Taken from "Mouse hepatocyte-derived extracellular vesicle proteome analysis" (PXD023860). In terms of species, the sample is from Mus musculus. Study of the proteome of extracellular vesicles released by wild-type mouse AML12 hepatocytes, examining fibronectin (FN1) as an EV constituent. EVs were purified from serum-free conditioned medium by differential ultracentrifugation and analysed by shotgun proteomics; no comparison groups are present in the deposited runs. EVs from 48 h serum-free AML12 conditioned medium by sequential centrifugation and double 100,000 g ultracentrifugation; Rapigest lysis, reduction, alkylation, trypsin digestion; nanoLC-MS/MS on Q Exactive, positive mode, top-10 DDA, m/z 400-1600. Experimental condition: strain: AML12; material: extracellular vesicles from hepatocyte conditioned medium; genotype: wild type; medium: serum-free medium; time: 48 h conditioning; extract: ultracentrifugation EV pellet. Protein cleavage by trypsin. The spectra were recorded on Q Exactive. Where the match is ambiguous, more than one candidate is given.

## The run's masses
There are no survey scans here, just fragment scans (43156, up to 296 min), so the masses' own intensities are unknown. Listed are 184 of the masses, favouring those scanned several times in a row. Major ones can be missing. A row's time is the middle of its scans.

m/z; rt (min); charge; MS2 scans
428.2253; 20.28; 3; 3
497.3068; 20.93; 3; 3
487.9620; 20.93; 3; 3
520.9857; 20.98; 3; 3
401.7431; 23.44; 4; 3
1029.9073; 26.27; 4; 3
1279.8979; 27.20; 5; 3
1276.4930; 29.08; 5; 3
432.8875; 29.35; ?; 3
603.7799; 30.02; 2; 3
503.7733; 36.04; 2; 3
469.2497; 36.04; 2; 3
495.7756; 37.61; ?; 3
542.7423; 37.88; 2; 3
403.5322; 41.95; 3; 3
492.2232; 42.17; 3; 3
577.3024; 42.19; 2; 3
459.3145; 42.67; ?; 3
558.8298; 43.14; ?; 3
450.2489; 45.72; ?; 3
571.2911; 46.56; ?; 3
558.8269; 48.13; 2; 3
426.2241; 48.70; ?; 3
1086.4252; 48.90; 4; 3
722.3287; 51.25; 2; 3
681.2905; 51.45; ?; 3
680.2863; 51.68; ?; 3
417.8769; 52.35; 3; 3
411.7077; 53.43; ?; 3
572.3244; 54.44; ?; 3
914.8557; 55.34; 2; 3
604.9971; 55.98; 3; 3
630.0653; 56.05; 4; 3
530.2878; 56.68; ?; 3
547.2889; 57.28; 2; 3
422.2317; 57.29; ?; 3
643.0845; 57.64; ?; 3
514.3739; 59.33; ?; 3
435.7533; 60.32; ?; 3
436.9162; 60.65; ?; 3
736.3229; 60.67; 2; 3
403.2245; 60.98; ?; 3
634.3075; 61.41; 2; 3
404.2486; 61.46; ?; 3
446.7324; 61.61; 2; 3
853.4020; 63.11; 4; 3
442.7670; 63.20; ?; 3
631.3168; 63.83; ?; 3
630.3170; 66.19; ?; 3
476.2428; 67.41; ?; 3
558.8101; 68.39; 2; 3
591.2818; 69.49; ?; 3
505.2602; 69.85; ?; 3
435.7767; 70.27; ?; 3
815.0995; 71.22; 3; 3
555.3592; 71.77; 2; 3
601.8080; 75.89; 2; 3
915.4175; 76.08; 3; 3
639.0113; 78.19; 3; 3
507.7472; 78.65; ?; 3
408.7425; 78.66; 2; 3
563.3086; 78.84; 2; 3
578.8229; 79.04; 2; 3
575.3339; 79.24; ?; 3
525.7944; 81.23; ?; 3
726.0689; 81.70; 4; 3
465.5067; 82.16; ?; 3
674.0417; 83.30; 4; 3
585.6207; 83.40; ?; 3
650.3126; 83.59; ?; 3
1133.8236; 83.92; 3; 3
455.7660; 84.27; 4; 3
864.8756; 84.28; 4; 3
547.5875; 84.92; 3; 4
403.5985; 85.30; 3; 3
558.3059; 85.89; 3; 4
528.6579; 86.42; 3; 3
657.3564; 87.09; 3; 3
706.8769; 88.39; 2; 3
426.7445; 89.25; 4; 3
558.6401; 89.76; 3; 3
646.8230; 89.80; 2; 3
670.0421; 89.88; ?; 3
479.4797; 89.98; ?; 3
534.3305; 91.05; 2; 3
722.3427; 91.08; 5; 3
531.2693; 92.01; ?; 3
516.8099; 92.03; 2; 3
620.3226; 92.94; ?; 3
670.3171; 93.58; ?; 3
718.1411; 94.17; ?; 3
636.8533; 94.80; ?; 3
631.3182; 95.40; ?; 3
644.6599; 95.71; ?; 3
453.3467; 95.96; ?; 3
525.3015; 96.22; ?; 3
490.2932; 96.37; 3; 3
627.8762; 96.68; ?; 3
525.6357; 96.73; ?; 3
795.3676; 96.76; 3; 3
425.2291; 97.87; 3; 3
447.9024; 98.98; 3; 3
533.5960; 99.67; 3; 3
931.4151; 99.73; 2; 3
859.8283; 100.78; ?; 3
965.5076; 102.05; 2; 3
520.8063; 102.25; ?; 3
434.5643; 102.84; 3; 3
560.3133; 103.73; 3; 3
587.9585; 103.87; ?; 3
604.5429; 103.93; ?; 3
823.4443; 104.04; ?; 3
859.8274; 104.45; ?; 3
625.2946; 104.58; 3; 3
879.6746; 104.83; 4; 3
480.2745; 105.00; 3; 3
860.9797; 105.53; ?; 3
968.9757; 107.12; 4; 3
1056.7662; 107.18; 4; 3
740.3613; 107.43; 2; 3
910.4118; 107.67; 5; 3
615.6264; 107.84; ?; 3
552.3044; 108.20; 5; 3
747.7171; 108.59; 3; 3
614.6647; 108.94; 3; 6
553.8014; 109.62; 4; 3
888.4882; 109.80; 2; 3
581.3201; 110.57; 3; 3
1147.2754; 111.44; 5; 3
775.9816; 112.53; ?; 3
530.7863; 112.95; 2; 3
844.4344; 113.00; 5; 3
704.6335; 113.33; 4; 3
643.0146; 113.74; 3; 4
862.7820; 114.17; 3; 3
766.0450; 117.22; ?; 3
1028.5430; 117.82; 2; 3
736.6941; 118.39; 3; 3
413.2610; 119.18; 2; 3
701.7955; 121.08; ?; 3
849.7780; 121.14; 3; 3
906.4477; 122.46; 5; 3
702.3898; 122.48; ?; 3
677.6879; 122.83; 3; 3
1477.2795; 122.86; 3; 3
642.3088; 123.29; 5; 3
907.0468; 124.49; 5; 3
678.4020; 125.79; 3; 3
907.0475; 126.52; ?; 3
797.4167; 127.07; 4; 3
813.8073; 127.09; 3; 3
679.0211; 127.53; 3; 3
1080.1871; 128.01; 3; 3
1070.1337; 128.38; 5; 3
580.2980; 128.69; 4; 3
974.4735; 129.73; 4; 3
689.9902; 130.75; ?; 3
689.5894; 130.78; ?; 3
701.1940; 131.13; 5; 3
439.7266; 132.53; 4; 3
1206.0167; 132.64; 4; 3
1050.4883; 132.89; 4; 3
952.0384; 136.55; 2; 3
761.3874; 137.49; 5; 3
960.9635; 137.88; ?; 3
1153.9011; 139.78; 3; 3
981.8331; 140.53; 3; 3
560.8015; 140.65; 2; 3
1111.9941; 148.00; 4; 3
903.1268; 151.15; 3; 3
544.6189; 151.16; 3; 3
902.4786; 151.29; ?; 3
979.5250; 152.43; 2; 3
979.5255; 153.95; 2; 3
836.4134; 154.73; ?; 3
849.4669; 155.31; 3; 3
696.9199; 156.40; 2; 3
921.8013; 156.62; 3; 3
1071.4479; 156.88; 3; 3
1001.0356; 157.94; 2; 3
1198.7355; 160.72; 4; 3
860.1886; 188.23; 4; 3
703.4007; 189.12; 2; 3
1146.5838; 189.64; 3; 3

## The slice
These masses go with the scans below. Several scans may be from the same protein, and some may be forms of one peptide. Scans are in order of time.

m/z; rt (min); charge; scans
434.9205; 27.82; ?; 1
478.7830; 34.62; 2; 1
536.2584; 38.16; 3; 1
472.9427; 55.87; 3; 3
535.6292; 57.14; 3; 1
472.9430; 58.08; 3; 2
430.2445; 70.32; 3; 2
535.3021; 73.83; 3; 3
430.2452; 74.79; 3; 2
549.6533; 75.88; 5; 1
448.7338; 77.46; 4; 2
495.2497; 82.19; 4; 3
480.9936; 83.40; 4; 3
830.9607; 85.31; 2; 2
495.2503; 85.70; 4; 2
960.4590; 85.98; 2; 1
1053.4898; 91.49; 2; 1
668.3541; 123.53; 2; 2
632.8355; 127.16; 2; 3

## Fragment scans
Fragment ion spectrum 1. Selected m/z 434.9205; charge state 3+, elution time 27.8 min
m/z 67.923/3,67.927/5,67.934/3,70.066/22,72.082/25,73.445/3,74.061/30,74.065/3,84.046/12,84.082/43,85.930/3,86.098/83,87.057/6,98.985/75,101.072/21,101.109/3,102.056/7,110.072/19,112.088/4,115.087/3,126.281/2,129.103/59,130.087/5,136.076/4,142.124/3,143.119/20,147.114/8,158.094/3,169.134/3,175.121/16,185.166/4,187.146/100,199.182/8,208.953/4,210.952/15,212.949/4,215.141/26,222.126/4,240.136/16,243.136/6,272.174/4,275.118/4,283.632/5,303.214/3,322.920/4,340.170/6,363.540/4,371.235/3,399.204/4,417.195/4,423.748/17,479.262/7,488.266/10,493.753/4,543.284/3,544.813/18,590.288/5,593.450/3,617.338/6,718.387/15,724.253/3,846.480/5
Candidate sequences:
1) TLIEKTNAERK | 0.99
Protein: Clusterin (Clu, Q06890)
Peak annotations:
| m/z | ion |
|---|---|
| 74.06 | y1^2 |
| 84.05 | immonium E-H2O |
| 84.08 | immonium K-NH3 |
| 86.10 | immonium L/I |
| 87.06 | immonium N |
| 101.11 | immonium K |
| 102.06 | immonium E |
| 112.09 | immonium R-NH3 |
| 129.10 | y1-H2O |
| 130.09 | y1-NH3 |
| 147.11 | y1 |
| 187.15 | a2 |
| 215.14 | b2 |
| 243.14 | internal IE |
| 303.21 | y2 |
| 363.54 | y9^3 |
| 423.75 | y7^2 |
| 479.26 | y8-H2O^2 |
| 488.27 | y8^2 |
| 544.81 | y9^2 |
| 617.34 | y5 |
| 718.39 | y6 |
| 846.48 | y7 |

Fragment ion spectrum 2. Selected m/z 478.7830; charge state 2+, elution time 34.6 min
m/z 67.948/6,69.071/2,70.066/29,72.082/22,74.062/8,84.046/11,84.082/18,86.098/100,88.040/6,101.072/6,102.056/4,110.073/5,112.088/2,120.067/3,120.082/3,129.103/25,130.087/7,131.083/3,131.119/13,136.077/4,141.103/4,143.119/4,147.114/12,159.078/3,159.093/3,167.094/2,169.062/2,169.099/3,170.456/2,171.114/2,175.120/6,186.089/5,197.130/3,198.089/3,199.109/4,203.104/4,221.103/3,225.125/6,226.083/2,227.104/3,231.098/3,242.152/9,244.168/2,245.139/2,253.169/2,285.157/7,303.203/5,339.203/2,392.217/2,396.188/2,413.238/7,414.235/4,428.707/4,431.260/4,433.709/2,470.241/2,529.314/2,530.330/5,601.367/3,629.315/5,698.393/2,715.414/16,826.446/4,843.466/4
Candidate sequences:
1) IQNAVQGVK | 0.99
Protein: Clusterin (Clu, Q06890)
Peak annotations:
| m/z | ion |
|---|---|
| 72.08 | immonium V |
| 84.05 | immonium Q-NH3 |
| 84.08 | immonium K-NH3 |
| 86.10 | immonium L/I |
| 101.07 | immonium Q |
| 129.10 | y1-H2O |
| 130.09 | y1-NH3 |
| 143.12 | internal AV-CO |
| 147.11 | y1 |
| 171.11 | internal AV |
| 186.09 | internal NA |
| 225.13 | b2-NH3 |
| 242.15 | b2 |
| 285.16 | internal NAV |
| 303.20 | y3 |
| 414.24 | y4-NH3 |
| 431.26 | y4 |
| 530.33 | y5 |
| 601.37 | y6 |
| 698.39 | y7-NH3 |
| 715.41 | y7 |
| 826.45 | y8-NH3 |
| 843.47 | y8 |

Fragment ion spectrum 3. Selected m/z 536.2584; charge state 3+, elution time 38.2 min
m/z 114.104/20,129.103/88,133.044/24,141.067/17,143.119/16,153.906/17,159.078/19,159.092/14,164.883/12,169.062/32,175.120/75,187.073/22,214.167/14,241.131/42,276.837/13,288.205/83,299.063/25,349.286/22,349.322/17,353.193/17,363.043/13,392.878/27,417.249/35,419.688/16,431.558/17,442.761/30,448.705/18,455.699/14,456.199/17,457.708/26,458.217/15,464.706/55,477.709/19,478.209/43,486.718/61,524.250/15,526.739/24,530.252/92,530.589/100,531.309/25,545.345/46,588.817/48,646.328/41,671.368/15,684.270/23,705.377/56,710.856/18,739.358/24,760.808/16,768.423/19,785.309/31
Candidate sequences:
1) EGEDDRTVC[Carbamidomethyl]KEIR | 0.99
Protein: Clusterin (Clu, Q06890)
Peak annotations:
| m/z | ion |
|---|---|
| 133.04 | immonium C(cam) |
| 159.08 | a2 |
| 169.06 | b2-H2O |
| 175.12 | y1 |
| 187.07 | b2 |
| 288.21 | y2 |
| 353.19 | y5^2 |
| 417.25 | y3 |
| 530.25 | prec-H2O^3 |
| 530.59 | prec-NH3^3 |
| 545.35 | y4 |
| 588.82 | y9^2 |
| 646.33 | y10^2 |
| 684.27 | b6-H2O |
| 705.38 | y5 |
| 710.86 | y11^2 |
| 739.36 | y12^2 |
| 785.31 | b7-H2O |

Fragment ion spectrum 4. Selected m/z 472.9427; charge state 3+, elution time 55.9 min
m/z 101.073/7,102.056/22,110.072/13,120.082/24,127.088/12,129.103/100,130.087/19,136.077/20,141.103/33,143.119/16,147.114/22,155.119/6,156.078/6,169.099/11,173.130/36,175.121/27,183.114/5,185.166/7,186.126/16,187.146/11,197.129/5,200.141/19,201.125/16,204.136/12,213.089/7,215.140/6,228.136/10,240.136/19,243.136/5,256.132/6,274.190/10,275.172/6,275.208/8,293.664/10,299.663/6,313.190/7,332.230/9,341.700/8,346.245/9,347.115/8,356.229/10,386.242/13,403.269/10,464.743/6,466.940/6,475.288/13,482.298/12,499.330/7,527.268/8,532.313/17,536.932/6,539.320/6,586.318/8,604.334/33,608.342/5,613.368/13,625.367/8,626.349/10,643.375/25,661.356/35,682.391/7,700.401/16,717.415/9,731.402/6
Candidate sequences:
1) K[Carbamidomethyl]SLLNSLEEAKK | 0.45
2) [Carbamidomethyl]-KSLLNSLEEAKK | 0.45
Protein: Clusterin (Clu, Q06890)
Peak annotations for the first candidate:
| m/z | ion |
|---|---|
| 102.06 | immonium E |
| 129.10 | y1-H2O |
| 130.09 | y1-NH3 |
| 147.11 | y1 |
| 256.13 | b2-NH3 |
| 275.21 | y2 |
| 293.66 | y5-H2O^2 |
| 341.70 | b6-H2O^2 |
| 346.25 | y3 |
| 386.24 | b3 |
| 466.94 | prec-H2O^3 |
| 475.29 | y4 |
| 482.30 | b4-NH3 |
| 499.33 | b4 |
| 586.32 | y5-H2O |
| 604.33 | y5 |
| 613.37 | b5 |
| 682.39 | b6-H2O |
| 700.40 | b6 |
| 717.42 | y6 |

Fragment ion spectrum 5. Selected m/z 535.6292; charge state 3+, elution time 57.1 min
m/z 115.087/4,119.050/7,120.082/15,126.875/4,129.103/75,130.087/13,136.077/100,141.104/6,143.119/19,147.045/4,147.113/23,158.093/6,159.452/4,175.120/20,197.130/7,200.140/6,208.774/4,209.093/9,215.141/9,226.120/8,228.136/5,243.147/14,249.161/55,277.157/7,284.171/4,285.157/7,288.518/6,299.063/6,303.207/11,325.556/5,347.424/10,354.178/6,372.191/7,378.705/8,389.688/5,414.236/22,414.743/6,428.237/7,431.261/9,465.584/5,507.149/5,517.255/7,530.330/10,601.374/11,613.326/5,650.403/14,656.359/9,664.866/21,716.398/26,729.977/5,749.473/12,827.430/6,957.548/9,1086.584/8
Compared with scan 2, this peptide measures about 648.31 Da heavier. Shared peaks include scan 2's y1, y3, y4, y5 and y6.
Candidate sequences:
1) YINKEIQN[Deamidated]AVQGVK | 0.99
Protein: Clusterin (Clu, Q06890)
Peak annotations:
| m/z | ion |
|---|---|
| 129.10 | y1-H2O |
| 130.09 | y1-NH3 |
| 136.08 | immonium Y |
| 147.11 | y1 |
| 200.14 | internal IN-CO |
| 228.14 | internal IN |
| 243.15 | internal NK |
| 249.16 | a2 |
| 277.16 | b2 |
| 285.16 | internal VQG |
| 303.21 | y3 |
| 354.18 | internal NKE-H2O |
| 372.19 | internal NKE |
| 414.24 | y4-NH3 |
| 431.26 | y4 |
| 530.33 | y5 |
| 601.37 | y6 |
| 656.36 | y12-NH3^2 |
| 664.87 | y12^2 |
| 716.40 | y7 |
| 827.43 | y8-NH3 |
| 957.55 | y9 |
| 1086.58 | y10 |

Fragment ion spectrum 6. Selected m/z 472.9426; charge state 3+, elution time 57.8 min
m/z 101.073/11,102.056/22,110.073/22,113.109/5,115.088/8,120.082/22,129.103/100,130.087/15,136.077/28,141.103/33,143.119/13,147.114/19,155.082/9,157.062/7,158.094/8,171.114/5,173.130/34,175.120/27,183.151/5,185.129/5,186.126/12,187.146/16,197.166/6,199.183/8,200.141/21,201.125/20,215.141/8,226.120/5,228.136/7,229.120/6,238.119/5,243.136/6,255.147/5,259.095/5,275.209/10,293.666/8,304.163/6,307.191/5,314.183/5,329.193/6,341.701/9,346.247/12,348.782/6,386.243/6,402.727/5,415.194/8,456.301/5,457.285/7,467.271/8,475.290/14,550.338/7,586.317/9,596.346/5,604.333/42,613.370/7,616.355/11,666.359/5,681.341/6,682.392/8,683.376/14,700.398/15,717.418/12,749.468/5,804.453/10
Candidate sequences:
1) [Carbamidomethyl]-KSLLNSLEEAKK | 0.65
2) K[Carbamidomethyl]SLLNSLEEAKK | 0.25
Protein: Clusterin (Clu, Q06890)
Peak annotations for the first candidate:
| m/z | ion |
|---|---|
| 102.06 | immonium E |
| 129.10 | y1-H2O |
| 130.09 | y1-NH3 |
| 147.11 | y1 |
| 186.13 | b1 |
| 255.15 | b2-H2O |
| 275.21 | y2 |
| 293.67 | y5-H2O^2 |
| 307.19 | b5^2 |
| 341.70 | b6-H2O^2 |
| 346.25 | y3 |
| 386.24 | b3 |
| 402.73 | y7^2 |
| 457.29 | y4-H2O |
| 467.27 | prec-NH3^3 |
| 475.29 | y4 |
| 586.32 | y5-H2O |
| 596.35 | b5-NH3 |
| 604.33 | y5 |
| 613.37 | b5 |
| 616.36 | y11^2 |
| 682.39 | b6-H2O |
| 683.38 | b6-NH3 |
| 700.40 | b6 |
| 717.42 | y6 |
| 804.45 | y7 |

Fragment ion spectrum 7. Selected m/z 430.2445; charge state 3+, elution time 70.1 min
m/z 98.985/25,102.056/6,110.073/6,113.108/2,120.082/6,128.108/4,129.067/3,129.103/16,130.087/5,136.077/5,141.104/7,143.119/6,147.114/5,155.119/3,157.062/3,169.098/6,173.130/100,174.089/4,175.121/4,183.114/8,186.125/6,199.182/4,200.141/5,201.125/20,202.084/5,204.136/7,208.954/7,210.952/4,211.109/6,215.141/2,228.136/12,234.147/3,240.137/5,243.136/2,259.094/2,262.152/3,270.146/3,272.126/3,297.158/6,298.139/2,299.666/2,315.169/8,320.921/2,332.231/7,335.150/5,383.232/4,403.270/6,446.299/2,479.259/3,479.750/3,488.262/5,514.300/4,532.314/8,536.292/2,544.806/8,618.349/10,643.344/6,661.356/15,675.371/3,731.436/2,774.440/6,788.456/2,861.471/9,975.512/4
Candidate sequences:
1) SLLNSLEEAK[Carbamidomethyl]K | 0.75
2) anything else | 0.25
Protein: Clusterin (Clu, Q06890), if the peptide is right
Peak annotations:
| m/z | ion |
|---|---|
| 102.06 | immonium E |
| 129.10 | y1-H2O |
| 130.09 | y1-NH3 |
| 147.11 | y1 |
| 173.13 | a2 |
| 174.09 | internal NS-CO |
| 183.11 | b2-H2O |
| 200.14 | internal LN-CO |
| 201.13 | b2 |
| 202.08 | internal NS |
| 215.14 | internal LE-CO |
| 228.14 | internal LN |
| 243.14 | internal LE |
| 259.09 | internal EE |
| 297.16 | internal LNS-H2O |
| 315.17 | internal LNS |
| 332.23 | y2 |
| 403.27 | y3 |
| 479.26 | y8-H2O^2 |
| 479.75 | y8-NH3^2 |
| 488.26 | y8^2 |
| 514.30 | y4-H2O |
| 532.31 | y4 |
| 536.29 | y9-NH3^2 |
| 544.81 | y9^2 |
| 643.34 | y5-H2O |
| 661.36 | y5 |
| 774.44 | y6 |
| 861.47 | y7 |
| 975.51 | y8 |

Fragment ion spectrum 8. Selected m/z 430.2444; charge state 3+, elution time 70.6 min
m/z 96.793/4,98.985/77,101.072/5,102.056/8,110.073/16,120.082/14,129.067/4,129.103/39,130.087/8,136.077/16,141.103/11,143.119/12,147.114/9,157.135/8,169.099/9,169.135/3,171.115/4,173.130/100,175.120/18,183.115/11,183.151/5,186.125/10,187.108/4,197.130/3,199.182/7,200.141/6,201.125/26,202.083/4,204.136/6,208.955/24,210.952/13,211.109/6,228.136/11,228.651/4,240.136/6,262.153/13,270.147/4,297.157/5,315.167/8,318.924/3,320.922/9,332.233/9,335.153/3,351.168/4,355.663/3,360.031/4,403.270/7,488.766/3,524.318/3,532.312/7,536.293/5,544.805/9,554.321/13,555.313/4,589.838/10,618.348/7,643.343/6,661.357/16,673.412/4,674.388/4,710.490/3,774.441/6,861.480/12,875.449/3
Candidate sequences:
1) SLLNSLEEAK[Carbamidomethyl]K | 0.70
2) anything else | 0.30
Protein: Clusterin (Clu, Q06890), if the peptide is right
Peak annotations:
| m/z | ion |
|---|---|
| 102.06 | immonium E |
| 129.10 | y1-H2O |
| 130.09 | y1-NH3 |
| 147.11 | y1 |
| 173.13 | a2 |
| 183.12 | b2-H2O |
| 201.13 | b2 |
| 297.16 | internal LNS-H2O |
| 315.17 | internal LNS |
| 332.23 | y2 |
| 403.27 | y3 |
| 532.31 | y4 |
| 536.29 | y9-NH3^2 |
| 544.81 | y9^2 |
| 643.34 | y5-H2O |
| 661.36 | y5 |
| 774.44 | y6 |
| 861.48 | y7 |

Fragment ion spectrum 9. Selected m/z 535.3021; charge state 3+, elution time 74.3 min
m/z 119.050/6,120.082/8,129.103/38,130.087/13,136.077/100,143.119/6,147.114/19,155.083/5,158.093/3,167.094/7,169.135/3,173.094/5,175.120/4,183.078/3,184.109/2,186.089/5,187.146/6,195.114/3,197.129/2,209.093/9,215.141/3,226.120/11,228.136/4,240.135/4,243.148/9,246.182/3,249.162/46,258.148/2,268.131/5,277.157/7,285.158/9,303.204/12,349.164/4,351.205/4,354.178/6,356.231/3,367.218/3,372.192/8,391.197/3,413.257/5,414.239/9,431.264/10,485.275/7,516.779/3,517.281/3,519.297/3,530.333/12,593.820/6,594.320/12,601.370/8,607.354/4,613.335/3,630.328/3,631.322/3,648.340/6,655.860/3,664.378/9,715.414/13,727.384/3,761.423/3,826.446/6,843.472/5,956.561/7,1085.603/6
Relative to scan 5, the neutral mass is about 0.98 Da lighter. Shared peaks include that scan's b2, y1, y3, y4, y5 and y6. Moved by the same mass, divided by the ion's charge: scan 5's y7 to 715.41, y9 to 956.56, y10 to 1085.60, y12^2 to 664.38.
Candidate sequences:
1) YINKEIQNAVQGVK | 0.99
Protein: Clusterin (Clu, Q06890)
Peak annotations:
| m/z | ion |
|---|---|
| 129.10 | y1-H2O |
| 130.09 | y1-NH3 |
| 136.08 | immonium Y |
| 147.11 | y1 |
| 158.09 | internal NA-CO |
| 186.09 | internal NA |
| 228.14 | internal IN |
| 240.14 | internal KE-H2O |
| 243.15 | internal NK |
| 246.18 | y2 |
| 249.16 | a2 |
| 258.15 | internal KE |
| 277.16 | b2 |
| 285.16 | internal NAV |
| 303.20 | y3 |
| 354.18 | internal NKE-H2O |
| 356.23 | internal INK |
| 372.19 | internal NKE |
| 391.20 | b3 |
| 414.24 | y4-NH3 |
| 431.26 | y4 |
| 485.28 | internal INKE |
| 519.30 | b4 |
| 530.33 | y5 |
| 601.37 | y6 |
| 607.35 | y11^2 |
| 630.33 | b5-H2O |
| 648.34 | b5 |
| 655.86 | y12-NH3^2 |
| 664.38 | y12^2 |
| 715.41 | y7 |
| 761.42 | b6 |
| 826.45 | y8-NH3 |
| 843.47 | y8 |
| 956.56 | y9 |
| 1085.60 | y10 |

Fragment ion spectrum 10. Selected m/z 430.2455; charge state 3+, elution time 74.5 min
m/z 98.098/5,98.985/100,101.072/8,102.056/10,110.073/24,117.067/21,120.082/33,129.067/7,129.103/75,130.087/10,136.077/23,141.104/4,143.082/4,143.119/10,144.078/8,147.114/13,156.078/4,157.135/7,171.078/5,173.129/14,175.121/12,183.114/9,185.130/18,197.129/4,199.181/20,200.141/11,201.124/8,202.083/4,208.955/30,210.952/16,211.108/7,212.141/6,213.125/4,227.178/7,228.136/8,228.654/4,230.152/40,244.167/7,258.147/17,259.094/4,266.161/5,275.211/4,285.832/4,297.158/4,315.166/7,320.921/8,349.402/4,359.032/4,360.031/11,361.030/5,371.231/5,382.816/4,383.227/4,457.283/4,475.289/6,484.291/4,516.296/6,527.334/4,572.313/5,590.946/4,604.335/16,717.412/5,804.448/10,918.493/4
Candidate sequences:
1) [Carbamidomethyl]-SLLNSLEEAKK | 0.65
2) anything else | 0.35
Protein: Clusterin (Clu, Q06890), if the peptide is right
Peak annotations:
| m/z | ion |
|---|---|
| 102.06 | immonium E |
| 117.07 | a1 |
| 129.10 | y1-H2O |
| 130.09 | y1-NH3 |
| 147.11 | y1 |
| 230.15 | a2 |
| 258.15 | b2 |
| 275.21 | y2 |
| 297.16 | internal LNS-H2O |
| 315.17 | internal LNS |
| 371.23 | b3 |
| 457.28 | y4-H2O |
| 475.29 | y4 |
| 516.30 | y9^2 |
| 572.31 | b5 |
| 604.34 | y5 |
| 717.41 | y6 |
| 804.45 | y7 |
| 918.49 | y8 |

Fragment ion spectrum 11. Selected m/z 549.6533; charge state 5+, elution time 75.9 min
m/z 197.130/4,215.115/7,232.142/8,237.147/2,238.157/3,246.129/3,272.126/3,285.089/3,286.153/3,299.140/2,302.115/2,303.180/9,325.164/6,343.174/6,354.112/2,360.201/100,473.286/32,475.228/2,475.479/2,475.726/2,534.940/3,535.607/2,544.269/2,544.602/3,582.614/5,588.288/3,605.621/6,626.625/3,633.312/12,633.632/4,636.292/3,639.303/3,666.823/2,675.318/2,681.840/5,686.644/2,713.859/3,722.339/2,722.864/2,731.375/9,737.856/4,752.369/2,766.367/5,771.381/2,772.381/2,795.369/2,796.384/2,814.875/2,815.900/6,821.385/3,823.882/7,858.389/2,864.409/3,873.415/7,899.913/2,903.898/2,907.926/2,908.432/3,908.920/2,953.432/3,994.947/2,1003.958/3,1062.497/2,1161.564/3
Candidate sequences:
1) AFPEVC[Carbamidomethyl]NETMMALWEEC[Carbamidomethyl]KPC[Carbamidomethyl]LK as its M+1 isotope | 0.40
2) anything else | 0.60
Protein: Clusterin (Clu, Q06890), if the peptide is right
Peak annotations:
| m/z | ion |
|---|---|
| 544.27 | b5 |
| 681.84 | y10^2 |

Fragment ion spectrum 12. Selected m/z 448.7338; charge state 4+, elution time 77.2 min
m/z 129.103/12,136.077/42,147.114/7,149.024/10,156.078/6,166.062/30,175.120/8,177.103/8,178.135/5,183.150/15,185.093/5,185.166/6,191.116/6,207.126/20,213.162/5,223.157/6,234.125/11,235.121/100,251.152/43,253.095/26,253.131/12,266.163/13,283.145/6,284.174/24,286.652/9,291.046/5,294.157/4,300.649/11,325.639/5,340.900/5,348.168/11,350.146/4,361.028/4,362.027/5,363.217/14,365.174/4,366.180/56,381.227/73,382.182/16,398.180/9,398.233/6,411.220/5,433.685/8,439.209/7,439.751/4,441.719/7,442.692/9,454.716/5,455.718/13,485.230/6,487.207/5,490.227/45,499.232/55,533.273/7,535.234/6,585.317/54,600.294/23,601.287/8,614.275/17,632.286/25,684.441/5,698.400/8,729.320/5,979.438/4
Candidate sequences:
1) LHDPHYFSPIGFPHK | 0.99
Protein: Clusterin (Clu, Q06890)
Peak annotations:
| m/z | ion |
|---|---|
| 129.10 | y1-H2O |
| 136.08 | immonium Y |
| 147.11 | y1 |
| 185.09 | internal SP |
| 191.12 | y3^2 |
| 207.13 | internal PH-CO |
| 223.16 | a2 |
| 235.12 | internal PH |
| 251.15 | b2 |
| 253.10 | internal HD |
| 266.16 | y2-H2O |
| 284.17 | y2 |
| 300.65 | b5^2 |
| 348.17 | b3-H2O |
| 350.15 | internal HDP |
| 363.22 | y3-H2O |
| 366.18 | b3 |
| 381.23 | y3 |
| 382.18 | b6^2 |
| 398.23 | y7^2 |
| 439.21 | internal GFPH |
| 455.72 | b7^2 |
| 487.21 | internal HDPH |
| 490.23 | b8-H2O^2 |
| 499.23 | b8^2 |
| 535.23 | internal HYFS |
| 585.32 | y5 |
| 600.29 | b5 |
| 632.29 | internal PHYFS |
| 698.40 | y6 |

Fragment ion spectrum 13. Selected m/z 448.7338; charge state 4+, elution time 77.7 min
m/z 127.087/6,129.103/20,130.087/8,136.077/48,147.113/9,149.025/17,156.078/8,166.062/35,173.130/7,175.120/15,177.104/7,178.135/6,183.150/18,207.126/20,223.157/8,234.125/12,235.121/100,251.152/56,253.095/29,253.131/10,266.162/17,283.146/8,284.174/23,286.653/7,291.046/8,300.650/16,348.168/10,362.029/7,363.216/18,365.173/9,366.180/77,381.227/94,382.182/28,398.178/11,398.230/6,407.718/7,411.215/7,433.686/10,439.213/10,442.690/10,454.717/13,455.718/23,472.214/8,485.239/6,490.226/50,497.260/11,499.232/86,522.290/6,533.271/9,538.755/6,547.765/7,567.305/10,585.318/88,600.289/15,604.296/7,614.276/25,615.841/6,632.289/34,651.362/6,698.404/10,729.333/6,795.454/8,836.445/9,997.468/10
Same precursor as scan 12. The peaks in common include that scan's b7^2, b8^2, y1, y2, y3, y5, y6 and y7^2.
Candidate sequences:
1) LHDPHYFSPIGFPHK | 0.99
Protein: Clusterin (Clu, Q06890)
Peak annotations:
| m/z | ion |
|---|---|
| 129.10 | y1-H2O |
| 130.09 | y1-NH3 |
| 136.08 | immonium Y |
| 147.11 | y1 |
| 207.13 | internal PH-CO |
| 223.16 | a2 |
| 235.12 | internal PH |
| 251.15 | b2 |
| 253.10 | internal HD |
| 266.16 | y2-H2O |
| 284.17 | y2 |
| 300.65 | b5^2 |
| 348.17 | b3-H2O |
| 363.22 | y3-H2O |
| 366.18 | b3 |
| 381.23 | y3 |
| 382.18 | b6^2 |
| 398.23 | y7^2 |
| 439.21 | internal GFPH |
| 455.72 | b7^2 |
| 490.23 | b8-H2O^2 |
| 499.23 | b8^2 |
| 538.76 | b9-H2O^2 |
| 547.77 | b9^2 |
| 585.32 | y5 |
| 600.29 | b5 |
| 604.30 | b10^2 |
| 632.29 | internal PHYFS |
| 698.40 | y6 |
| 795.45 | y7 |
| 997.47 | b8 |

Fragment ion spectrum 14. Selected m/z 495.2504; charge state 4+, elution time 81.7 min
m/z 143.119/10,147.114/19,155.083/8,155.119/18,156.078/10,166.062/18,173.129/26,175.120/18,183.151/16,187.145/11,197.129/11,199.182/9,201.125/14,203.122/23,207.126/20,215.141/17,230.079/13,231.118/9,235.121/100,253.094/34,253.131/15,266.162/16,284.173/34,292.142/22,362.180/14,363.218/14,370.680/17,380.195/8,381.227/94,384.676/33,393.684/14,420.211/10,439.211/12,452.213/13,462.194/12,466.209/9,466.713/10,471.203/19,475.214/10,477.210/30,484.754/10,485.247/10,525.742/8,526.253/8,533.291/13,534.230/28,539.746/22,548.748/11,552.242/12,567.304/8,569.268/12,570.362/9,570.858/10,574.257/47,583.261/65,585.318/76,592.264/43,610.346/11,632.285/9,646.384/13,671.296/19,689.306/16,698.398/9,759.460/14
Candidate sequences:
1) ELHD[Carbamidomethyl]PHYFSPIGFPHK | 0.30
2) [Carbamidomethyl]-ELHDPHYFSPIGFPHK | 0.20
3) ELH[Carbamidomethyl]DPHYFSPIGFPHK | 0.10
4) ELHDPH[Carbamidomethyl]YFSPIGFPHK | 0.05
5) anything else | 0.35
Protein: Clusterin (Clu, Q06890), if the peptide is right
Peak annotations for the first candidate:
| m/z | ion |
|---|---|
| 147.11 | y1 |
| 207.13 | internal PH-CO |
| 215.14 | a2 |
| 235.12 | internal PH |
| 266.16 | y2-H2O |
| 284.17 | y2 |
| 362.18 | b3-H2O |
| 363.22 | y3-H2O |
| 380.20 | b3 |
| 381.23 | y3 |
| 384.68 | b6-H2O^2 |
| 393.68 | b6^2 |
| 439.21 | internal GFPH |
| 466.21 | b7-H2O^2 |
| 466.71 | b7-H2O^2 iso1 |
| 475.21 | b7^2 |
| 534.23 | b4-H2O |
| 539.75 | b8-H2O^2 |
| 548.75 | b8^2 |
| 552.24 | b4 |
| 583.26 | b9-H2O^2 |
| 585.32 | y5 |
| 592.26 | b9^2 |
| 632.29 | internal PHYFS |
| 698.40 | y6 |

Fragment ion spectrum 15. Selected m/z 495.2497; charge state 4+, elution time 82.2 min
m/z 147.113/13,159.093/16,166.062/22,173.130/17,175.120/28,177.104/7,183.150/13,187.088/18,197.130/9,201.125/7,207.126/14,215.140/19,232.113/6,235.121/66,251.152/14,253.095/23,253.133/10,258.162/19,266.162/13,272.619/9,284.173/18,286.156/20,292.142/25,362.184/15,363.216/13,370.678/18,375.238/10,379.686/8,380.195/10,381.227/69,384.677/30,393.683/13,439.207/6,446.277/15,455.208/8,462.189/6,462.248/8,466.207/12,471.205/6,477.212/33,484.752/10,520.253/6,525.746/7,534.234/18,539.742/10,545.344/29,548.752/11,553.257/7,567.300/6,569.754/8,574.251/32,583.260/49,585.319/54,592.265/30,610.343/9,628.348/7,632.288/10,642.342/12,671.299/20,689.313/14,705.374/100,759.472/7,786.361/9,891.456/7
Relative to scan 12, the neutral mass is about 186.06 Da heavier. The peaks in common include scan 12's y1, y2, y3 and y5. Shifted by that mass, divided by the ion's charge: that scan's b5 to 786.36 (b6 here), b5^2 to 393.68 (b6^2 here), b7^2 to 548.75 (b8^2 here).
Candidate sequences:
1) ELHDPH[Carbamidomethyl]YFSPIGFPHK | 0.55
2) ELHD[Carbamidomethyl]PHYFSPIGFPHK | 0.10
3) anything else | 0.35
Protein: Clusterin (Clu, Q06890), if the peptide is right
Peak annotations for the first candidate:
| m/z | ion |
|---|---|
| 147.11 | y1 |
| 215.14 | a2 |
| 266.16 | y2-H2O |
| 284.17 | y2 |
| 362.18 | b3-H2O |
| 363.22 | y3-H2O |
| 380.20 | b3 |
| 381.23 | y3 |
| 384.68 | b6-H2O^2 |
| 393.68 | b6^2 |
| 455.21 | internal PH[Carbamidomethyl]Y |
| 466.21 | b7-H2O^2 |
| 477.21 | b4-H2O |
| 539.74 | b8-H2O^2 |
| 548.75 | b8^2 |
| 583.26 | b9-H2O^2 |
| 585.32 | y5 |
| 689.31 | internal PH[Carbamidomethyl]YFS |
| 786.36 | b6 |

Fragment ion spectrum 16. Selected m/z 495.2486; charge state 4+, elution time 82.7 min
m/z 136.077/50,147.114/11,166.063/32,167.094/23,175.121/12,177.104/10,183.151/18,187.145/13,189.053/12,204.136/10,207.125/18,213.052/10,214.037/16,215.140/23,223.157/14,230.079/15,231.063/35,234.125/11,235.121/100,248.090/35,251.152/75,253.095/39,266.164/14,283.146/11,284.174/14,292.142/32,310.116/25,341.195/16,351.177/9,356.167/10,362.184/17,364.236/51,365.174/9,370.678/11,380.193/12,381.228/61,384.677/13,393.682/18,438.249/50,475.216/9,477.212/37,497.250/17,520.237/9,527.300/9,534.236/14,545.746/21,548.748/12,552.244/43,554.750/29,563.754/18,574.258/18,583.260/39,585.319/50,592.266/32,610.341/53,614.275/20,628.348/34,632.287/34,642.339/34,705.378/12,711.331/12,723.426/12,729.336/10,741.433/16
Candidate sequences:
1) ELHD[Carbamidomethyl]PHYFSPIGFPHK | 0.25
2) ELHDPHYFSPIGFPH[Carbamidomethyl]K | 0.15
3) [Carbamidomethyl]-ELHDPHYFSPIGFPHK | 0.10
4) ELH[Carbamidomethyl]DPHYFSPIGFPHK | 0.05
5) anything else | 0.45
Protein: Clusterin (Clu, Q06890), if the peptide is right
Peak annotations for the first candidate:
| m/z | ion |
|---|---|
| 136.08 | immonium Y |
| 147.11 | y1 |
| 215.14 | a2 |
| 266.16 | y2-H2O |
| 284.17 | y2 |
| 341.20 | y6-NH3^2 |
| 362.18 | b3-H2O |
| 380.19 | b3 |
| 381.23 | y3 |
| 384.68 | b6-H2O^2 |
| 393.68 | b6^2 |
| 475.22 | b7^2 |
| 534.24 | b4-H2O |
| 548.75 | b8^2 |
| 552.24 | b4 |
| 583.26 | b9-H2O^2 |
| 585.32 | y5 |
| 592.27 | b9^2 |
| 632.29 | internal PHYFS |
| 729.34 | internal PHYFSP |

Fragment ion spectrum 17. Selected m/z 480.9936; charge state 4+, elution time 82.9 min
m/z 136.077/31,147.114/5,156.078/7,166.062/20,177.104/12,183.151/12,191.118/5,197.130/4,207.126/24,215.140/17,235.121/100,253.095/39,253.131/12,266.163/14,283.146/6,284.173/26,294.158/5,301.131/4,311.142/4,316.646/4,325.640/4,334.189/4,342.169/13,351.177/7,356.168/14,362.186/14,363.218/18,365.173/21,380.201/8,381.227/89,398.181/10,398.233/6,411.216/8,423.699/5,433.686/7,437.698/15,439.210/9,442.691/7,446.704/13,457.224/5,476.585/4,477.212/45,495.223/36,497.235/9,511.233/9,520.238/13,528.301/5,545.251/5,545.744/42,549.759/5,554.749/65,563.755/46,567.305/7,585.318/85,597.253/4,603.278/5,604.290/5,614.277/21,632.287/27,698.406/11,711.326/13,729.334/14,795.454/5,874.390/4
Relative to scan 12, the neutral mass is about 129.04 Da heavier. Recurring here: that scan's y1, y2, y3, y3^2, y5, y6 and y7^2. Moved by the same mass, divided by the ion's charge: scan 12's b2 to 380.20 (b3 here), b3 to 495.22 (b4 here), b5 to 729.33 (b6 here), b5^2 to 365.17 (b6^2 here), b6^2 to 446.70 (b7^2 here).
Candidate sequences:
1) ELHDPHYFSPIGFPHK | 0.99
Protein: Clusterin (Clu, Q06890)
Peak annotations:
| m/z | ion |
|---|---|
| 136.08 | immonium Y |
| 147.11 | y1 |
| 191.12 | y3^2 |
| 207.13 | internal PH-CO |
| 215.14 | a2 |
| 235.12 | internal PH |
| 253.10 | internal HD |
| 266.16 | y2-H2O |
| 283.15 | internal YF-CO |
| 284.17 | y2 |
| 301.13 | internal HY |
| 311.14 | internal YF |
| 356.17 | b6-H2O^2 |
| 362.19 | b3-H2O |
| 363.22 | y3-H2O |
| 365.17 | b6^2 |
| 380.20 | b3 |
| 381.23 | y3 |
| 398.23 | y7^2 |
| 437.70 | b7-H2O^2 |
| 439.21 | internal GFPH |
| 446.70 | b7^2 |
| 477.21 | b4-H2O |
| 495.22 | b4 |
| 511.23 | b8-H2O^2 |
| 520.24 | b8^2 |
| 528.30 | y4 |
| 545.25 | internal PHYF |
| 554.75 | b9-H2O^2 |
| 563.76 | b9^2 |
| 585.32 | y5 |
| 603.28 | b10-H2O^2 |
| 632.29 | internal PHYFS |
| 698.41 | y6 |
| 711.33 | b6-H2O |
| 729.33 | b6 |
| 795.45 | y7 |
| 874.39 | b7-H2O |

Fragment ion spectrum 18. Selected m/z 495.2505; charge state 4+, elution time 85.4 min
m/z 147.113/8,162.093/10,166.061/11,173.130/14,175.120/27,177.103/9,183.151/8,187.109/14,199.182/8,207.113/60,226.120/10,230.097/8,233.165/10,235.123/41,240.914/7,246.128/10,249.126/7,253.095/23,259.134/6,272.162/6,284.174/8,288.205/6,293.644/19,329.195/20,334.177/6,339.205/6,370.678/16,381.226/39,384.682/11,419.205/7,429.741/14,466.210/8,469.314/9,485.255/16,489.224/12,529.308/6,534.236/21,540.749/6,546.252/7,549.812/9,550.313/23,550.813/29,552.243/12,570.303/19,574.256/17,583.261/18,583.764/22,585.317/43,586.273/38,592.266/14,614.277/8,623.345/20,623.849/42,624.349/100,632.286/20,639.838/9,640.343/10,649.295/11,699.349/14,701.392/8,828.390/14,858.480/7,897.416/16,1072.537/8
Candidate sequences:
1) ELH[Carbamidomethyl]DPHYFSPIGFPHK | 0.20
2) [Carbamidomethyl]-ELHDPHYFSPIGFPHK | 0.15
3) anything else | 0.65
Protein: Clusterin (Clu, Q06890), if the peptide is right
Peak annotations for the first candidate:
| m/z | ion |
|---|---|
| 147.11 | y1 |
| 284.17 | y2 |
| 381.23 | y3 |
| 419.21 | b3-H2O |
| 466.21 | b7-H2O^2 |
| 534.24 | b4-H2O |
| 552.24 | b4 |
| 583.26 | b9-H2O^2 |
| 583.76 | b9-H2O^2 iso1 |
| 585.32 | y5 |
| 592.27 | b9^2 |
| 649.30 | b5 |

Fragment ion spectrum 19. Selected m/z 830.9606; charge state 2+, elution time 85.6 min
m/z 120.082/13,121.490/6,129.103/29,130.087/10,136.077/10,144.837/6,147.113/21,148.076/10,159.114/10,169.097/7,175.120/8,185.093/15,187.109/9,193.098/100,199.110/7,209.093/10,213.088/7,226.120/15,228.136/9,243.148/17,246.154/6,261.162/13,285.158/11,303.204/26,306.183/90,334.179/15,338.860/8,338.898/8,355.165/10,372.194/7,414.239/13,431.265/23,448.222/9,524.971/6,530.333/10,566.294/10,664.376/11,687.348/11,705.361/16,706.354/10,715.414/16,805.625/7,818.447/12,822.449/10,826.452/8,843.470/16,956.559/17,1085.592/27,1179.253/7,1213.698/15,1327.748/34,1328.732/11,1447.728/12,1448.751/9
Compared with scan 9, the neutral mass is about 57.02 Da heavier. The peaks in common include scan 9's y3, y4, y5, y7, y8, y9, y10 and y12^2. Moved by the same mass: scan 9's b2 to 334.18, b3 to 448.22, b5 to 705.36, b6 to 818.45.
Candidate sequences:
1) [Carbamidomethyl]-YINKEIQNAVQGVK | 0.65
2) anything else | 0.35
Protein: Clusterin (Clu, Q06890), if the peptide is right
Peak annotations:
| m/z | ion |
|---|---|
| 129.10 | y1-H2O |
| 130.09 | y1-NH3 |
| 136.08 | immonium Y |
| 147.11 | y1 |
| 193.10 | a1 |
| 228.14 | internal IN |
| 243.15 | internal NK |
| 285.16 | internal NAV |
| 303.20 | y3 |
| 306.18 | a2 |
| 334.18 | b2 |
| 414.24 | y4-NH3 |
| 431.27 | y4 |
| 448.22 | b3 |
| 530.33 | y5 |
| 566.29 | b9^2 |
| 664.38 | y12^2 |
| 687.35 | b5-H2O |
| 705.36 | b5 |
| 715.41 | y7 |
| 818.45 | b6 |
| 822.45 | prec-NH3^2 |
| 826.45 | y8-NH3 |
| 843.47 | y8 |
| 956.56 | y9 |
| 1085.59 | y10 |
| 1213.70 | y11 |
| 1327.75 | y12 |

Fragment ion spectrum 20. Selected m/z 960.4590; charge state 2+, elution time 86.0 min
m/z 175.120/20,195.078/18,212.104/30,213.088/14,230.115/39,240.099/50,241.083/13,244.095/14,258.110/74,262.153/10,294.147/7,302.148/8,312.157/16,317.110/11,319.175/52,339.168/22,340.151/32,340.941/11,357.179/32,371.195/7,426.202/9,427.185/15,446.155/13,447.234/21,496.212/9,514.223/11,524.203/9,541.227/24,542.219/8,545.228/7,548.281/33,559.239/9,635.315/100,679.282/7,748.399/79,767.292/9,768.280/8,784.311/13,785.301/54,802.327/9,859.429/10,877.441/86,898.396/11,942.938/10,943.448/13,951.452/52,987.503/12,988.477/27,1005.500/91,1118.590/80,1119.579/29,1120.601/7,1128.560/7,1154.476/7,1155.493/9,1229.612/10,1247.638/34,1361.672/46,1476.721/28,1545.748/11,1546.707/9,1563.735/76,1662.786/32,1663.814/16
Candidate sequences:
1) QEVSDNELQELSTQGSR | 0.99
Protein: Clusterin (Clu, Q06890)
Peak annotations:
| m/z | ion |
|---|---|
| 175.12 | y1 |
| 230.12 | a2 |
| 240.10 | b2-H2O |
| 241.08 | b2-NH3 |
| 244.10 | internal NE |
| 258.11 | b2 |
| 262.15 | y2 |
| 302.15 | y3-NH3 |
| 317.11 | internal SDN |
| 319.18 | y3 |
| 339.17 | b3-H2O |
| 340.15 | b3-NH3 |
| 357.18 | b3 |
| 371.20 | internal ELQ |
| 426.20 | b4-H2O |
| 427.19 | b4-NH3 |
| 446.16 | internal SDNE |
| 447.23 | y4 |
| 541.23 | b5-H2O |
| 542.22 | b5-NH3 |
| 548.28 | y5 |
| 559.24 | b5 |
| 635.32 | y6 |
| 748.40 | y7 |
| 784.31 | b7-H2O |
| 785.30 | b7-NH3 |
| 802.33 | b7 |
| 859.43 | y8-H2O |
| 877.44 | y8 |
| 951.45 | prec-H2O^2 |
| 988.48 | y9-NH3 |
| 1005.50 | y9 |
| 1118.59 | y10 |
| 1155.49 | b10-NH3 |
| 1229.61 | y11-H2O |
| 1247.64 | y11 |
| 1361.67 | y12 |
| 1546.71 | y14-NH3 |
| 1563.74 | y14 |
| 1662.79 | y15 |

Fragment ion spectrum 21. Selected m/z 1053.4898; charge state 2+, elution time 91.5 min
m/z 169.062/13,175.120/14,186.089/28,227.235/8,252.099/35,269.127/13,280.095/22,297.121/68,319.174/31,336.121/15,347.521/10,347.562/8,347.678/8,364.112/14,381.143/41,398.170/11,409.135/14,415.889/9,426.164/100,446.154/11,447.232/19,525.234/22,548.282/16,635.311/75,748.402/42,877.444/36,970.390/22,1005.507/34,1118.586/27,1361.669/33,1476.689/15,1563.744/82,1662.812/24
Compared with scan 20, the neutral mass is about 186.06 Da heavier. Recurring here: that scan's y6, y7, y8, y9, y10, y12, y14 and y15.
Candidate sequences:
1) GEQEVSDNELQELSTQGSR | 0.55
2) EGQEVSDNELQELSTQGSR | 0.45
Protein: Clusterin (Clu, Q06890), if the peptide is right
Peak annotations for the first candidate:
| m/z | ion |
|---|---|
| 169.06 | b2-H2O |
| 175.12 | y1 |
| 186.09 | internal QG |
| 297.12 | b3-H2O |
| 319.17 | y3 |
| 426.16 | b4-H2O |
| 446.15 | internal SDNE |
| 447.23 | y4 |
| 525.23 | b5-H2O |
| 548.28 | y5 |
| 635.31 | y6 |
| 748.40 | y7 |
| 877.44 | y8 |
| 970.39 | b9-H2O |
| 1005.51 | y9 |
| 1118.59 | y10 |
| 1361.67 | y12 |
| 1476.69 | y13 |
| 1563.74 | y14 |
| 1662.81 | y15 |

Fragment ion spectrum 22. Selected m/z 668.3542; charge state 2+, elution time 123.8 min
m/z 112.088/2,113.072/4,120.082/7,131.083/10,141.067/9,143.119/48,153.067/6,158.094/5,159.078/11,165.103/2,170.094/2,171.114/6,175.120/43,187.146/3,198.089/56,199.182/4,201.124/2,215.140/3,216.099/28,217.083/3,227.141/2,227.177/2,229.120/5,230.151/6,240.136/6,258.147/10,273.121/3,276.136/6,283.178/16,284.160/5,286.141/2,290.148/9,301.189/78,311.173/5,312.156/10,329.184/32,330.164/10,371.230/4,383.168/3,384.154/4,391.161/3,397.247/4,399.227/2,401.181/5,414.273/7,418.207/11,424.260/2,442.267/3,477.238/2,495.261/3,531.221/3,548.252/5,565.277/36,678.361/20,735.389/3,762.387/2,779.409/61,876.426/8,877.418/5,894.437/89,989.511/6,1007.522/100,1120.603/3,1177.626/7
Candidate sequences:
1) ASGIIDTLFQDR | 0.99
Protein: Clusterin (Clu, Q06890)
Peak annotations:
| m/z | ion |
|---|---|
| 112.09 | immonium R-NH3 |
| 120.08 | immonium F |
| 131.08 | a2 |
| 141.07 | b2-H2O |
| 143.12 | internal GI-CO |
| 158.09 | y1-NH3 |
| 159.08 | b2 |
| 171.11 | internal GI |
| 175.12 | y1 |
| 187.15 | internal TL-CO |
| 198.09 | b3-H2O |
| 199.18 | internal II-CO |
| 201.12 | internal ID-CO |
| 215.14 | internal TL |
| 216.10 | b3 |
| 217.08 | internal DT |
| 227.18 | internal II |
| 229.12 | internal ID |
| 240.14 | internal SGI-H2O |
| 258.15 | internal SGI |
| 273.12 | y2-NH3 |
| 276.14 | internal FQ |
| 290.15 | y2 |
| 301.19 | a4 |
| 311.17 | b4-H2O |
| 329.18 | b4 |
| 371.23 | internal SGII |
| 391.16 | internal FQD |
| 399.23 | internal GIID |
| 401.18 | y3-NH3 |
| 414.27 | a5 |
| 418.21 | y3 |
| 424.26 | b5-H2O |
| 442.27 | b5 |
| 477.24 | internal DTLF |
| 495.26 | y8-H2O^2 |
| 548.25 | y4-NH3 |
| 565.28 | y4 |
| 678.36 | y5 |
| 762.39 | y6-NH3 |
| 779.41 | y6 |
| 876.43 | y7-H2O |
| 877.42 | y7-NH3 |
| 894.44 | y7 |
| 989.51 | y8-H2O |
| 1007.52 | y8 |
| 1120.60 | y9 |
| 1177.63 | y10 |

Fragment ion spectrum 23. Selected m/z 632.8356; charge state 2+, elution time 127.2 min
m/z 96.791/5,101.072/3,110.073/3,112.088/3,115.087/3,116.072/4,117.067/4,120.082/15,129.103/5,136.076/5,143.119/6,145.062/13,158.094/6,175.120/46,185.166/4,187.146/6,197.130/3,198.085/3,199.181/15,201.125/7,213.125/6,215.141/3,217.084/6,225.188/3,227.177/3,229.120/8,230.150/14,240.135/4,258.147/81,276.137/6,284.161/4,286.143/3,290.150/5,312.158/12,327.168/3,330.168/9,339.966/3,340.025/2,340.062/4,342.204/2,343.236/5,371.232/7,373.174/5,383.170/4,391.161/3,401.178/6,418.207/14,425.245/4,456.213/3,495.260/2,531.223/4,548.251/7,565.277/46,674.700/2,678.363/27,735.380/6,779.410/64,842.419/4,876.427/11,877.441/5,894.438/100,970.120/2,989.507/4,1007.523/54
Compared with scan 22, this peptide measures about 71.04 Da lighter. Shared peaks include that scan's y1, y2, y3, y4, y5, y6, y7 and y8. Moved by the same mass: scan 22's b3 to 145.06 (b2 here), b4 to 258.15 (b3 here), b5 to 371.23 (b4 here).
Candidate sequences:
1) SGIIDTLFQDR | 0.99
Protein: Clusterin (Clu, Q06890)
Peak annotations:
| m/z | ion |
|---|---|
| 101.07 | immonium Q |
| 112.09 | immonium R-NH3 |
| 117.07 | a2 |
| 120.08 | immonium F |
| 145.06 | b2 |
| 158.09 | y1-NH3 |
| 175.12 | y1 |
| 187.15 | internal TL-CO |
| 197.13 | internal TL-H2O |
| 199.18 | internal II-CO |
| 201.13 | internal ID-CO |
| 215.14 | internal TL |
| 217.08 | internal DT |
| 227.18 | internal II |
| 229.12 | internal ID |
| 230.15 | a3 |
| 240.14 | b3-H2O |
| 258.15 | b3 |
| 276.14 | internal FQ |
| 290.15 | y2 |
| 312.16 | internal IDT-H2O |
| 330.17 | internal IDT |
| 342.20 | internal IID |
| 343.24 | a4 |
| 371.23 | b4 |
| 391.16 | internal FQD |
| 401.18 | y3-NH3 |
| 418.21 | y3 |
| 495.26 | y8-H2O^2 |
| 548.25 | y4-NH3 |
| 565.28 | y4 |
| 678.36 | y5 |
| 779.41 | y6 |
| 876.43 | y7-H2O |
| 894.44 | y7 |
| 989.51 | y8-H2O |
| 1007.52 | y8 |

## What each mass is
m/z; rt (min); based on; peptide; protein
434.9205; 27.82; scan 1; TLIEKTNAERK; Clu
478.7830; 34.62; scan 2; IQNAVQGVK; Clu
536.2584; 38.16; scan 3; EGEDDRTVC[Carbamidomethyl]KEIR; Clu
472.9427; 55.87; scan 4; K[Carbamidomethyl]SLLNSLEEAKK (site uncertain); Clu
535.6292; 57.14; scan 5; YINKEIQN[Deamidated]AVQGVK; Clu
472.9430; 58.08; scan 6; [Carbamidomethyl]-KSLLNSLEEAKK (site uncertain); Clu
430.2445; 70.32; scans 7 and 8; SLLNSLEEAK[Carbamidomethyl]K (uncertain); Clu, if the peptide is right
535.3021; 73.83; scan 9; YINKEIQNAVQGVK; Clu
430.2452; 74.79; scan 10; [Carbamidomethyl]-SLLNSLEEAKK (uncertain); Clu, if the peptide is right
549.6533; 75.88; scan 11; AFPEVC[Carbamidomethyl]NETMMALWEEC[Carbamidomethyl]KPC[Carbamidomethyl]LK as its M+1 isotope (only a guess); Clu, if the peptide is right
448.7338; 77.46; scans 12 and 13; LHDPHYFSPIGFPHK; Clu
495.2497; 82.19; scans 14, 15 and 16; ELHDPH[Carbamidomethyl]YFSPIGFPHK (uncertain); Clu, if the peptide is right
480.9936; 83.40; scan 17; ELHDPHYFSPIGFPHK; Clu
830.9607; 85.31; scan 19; [Carbamidomethyl]-YINKEIQNAVQGVK (uncertain); Clu, if the peptide is right
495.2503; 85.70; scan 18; ELH[Carbamidomethyl]DPHYFSPIGFPHK (only a guess); Clu, if the peptide is right
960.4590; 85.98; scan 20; QEVSDNELQELSTQGSR; Clu
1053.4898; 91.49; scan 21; GEQEVSDNELQELSTQGSR (uncertain); Clu, if the peptide is right
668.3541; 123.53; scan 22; ASGIIDTLFQDR; Clu
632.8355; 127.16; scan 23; SGIIDTLFQDR; Clu

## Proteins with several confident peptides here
- Scans 1, 2, 3, 4, 5, 6, 9, 12, 13, 17, 20, 22 and 23: 10 peptides of Clusterin (Clu, Q06890). These scans cover residues 23-53, 57-78, 182-193, 198-213 and 276-288 of its 448 residues. Scans 7, 8, 10, 11, 14, 15, 16, 18, 19 and 21 may belong here too.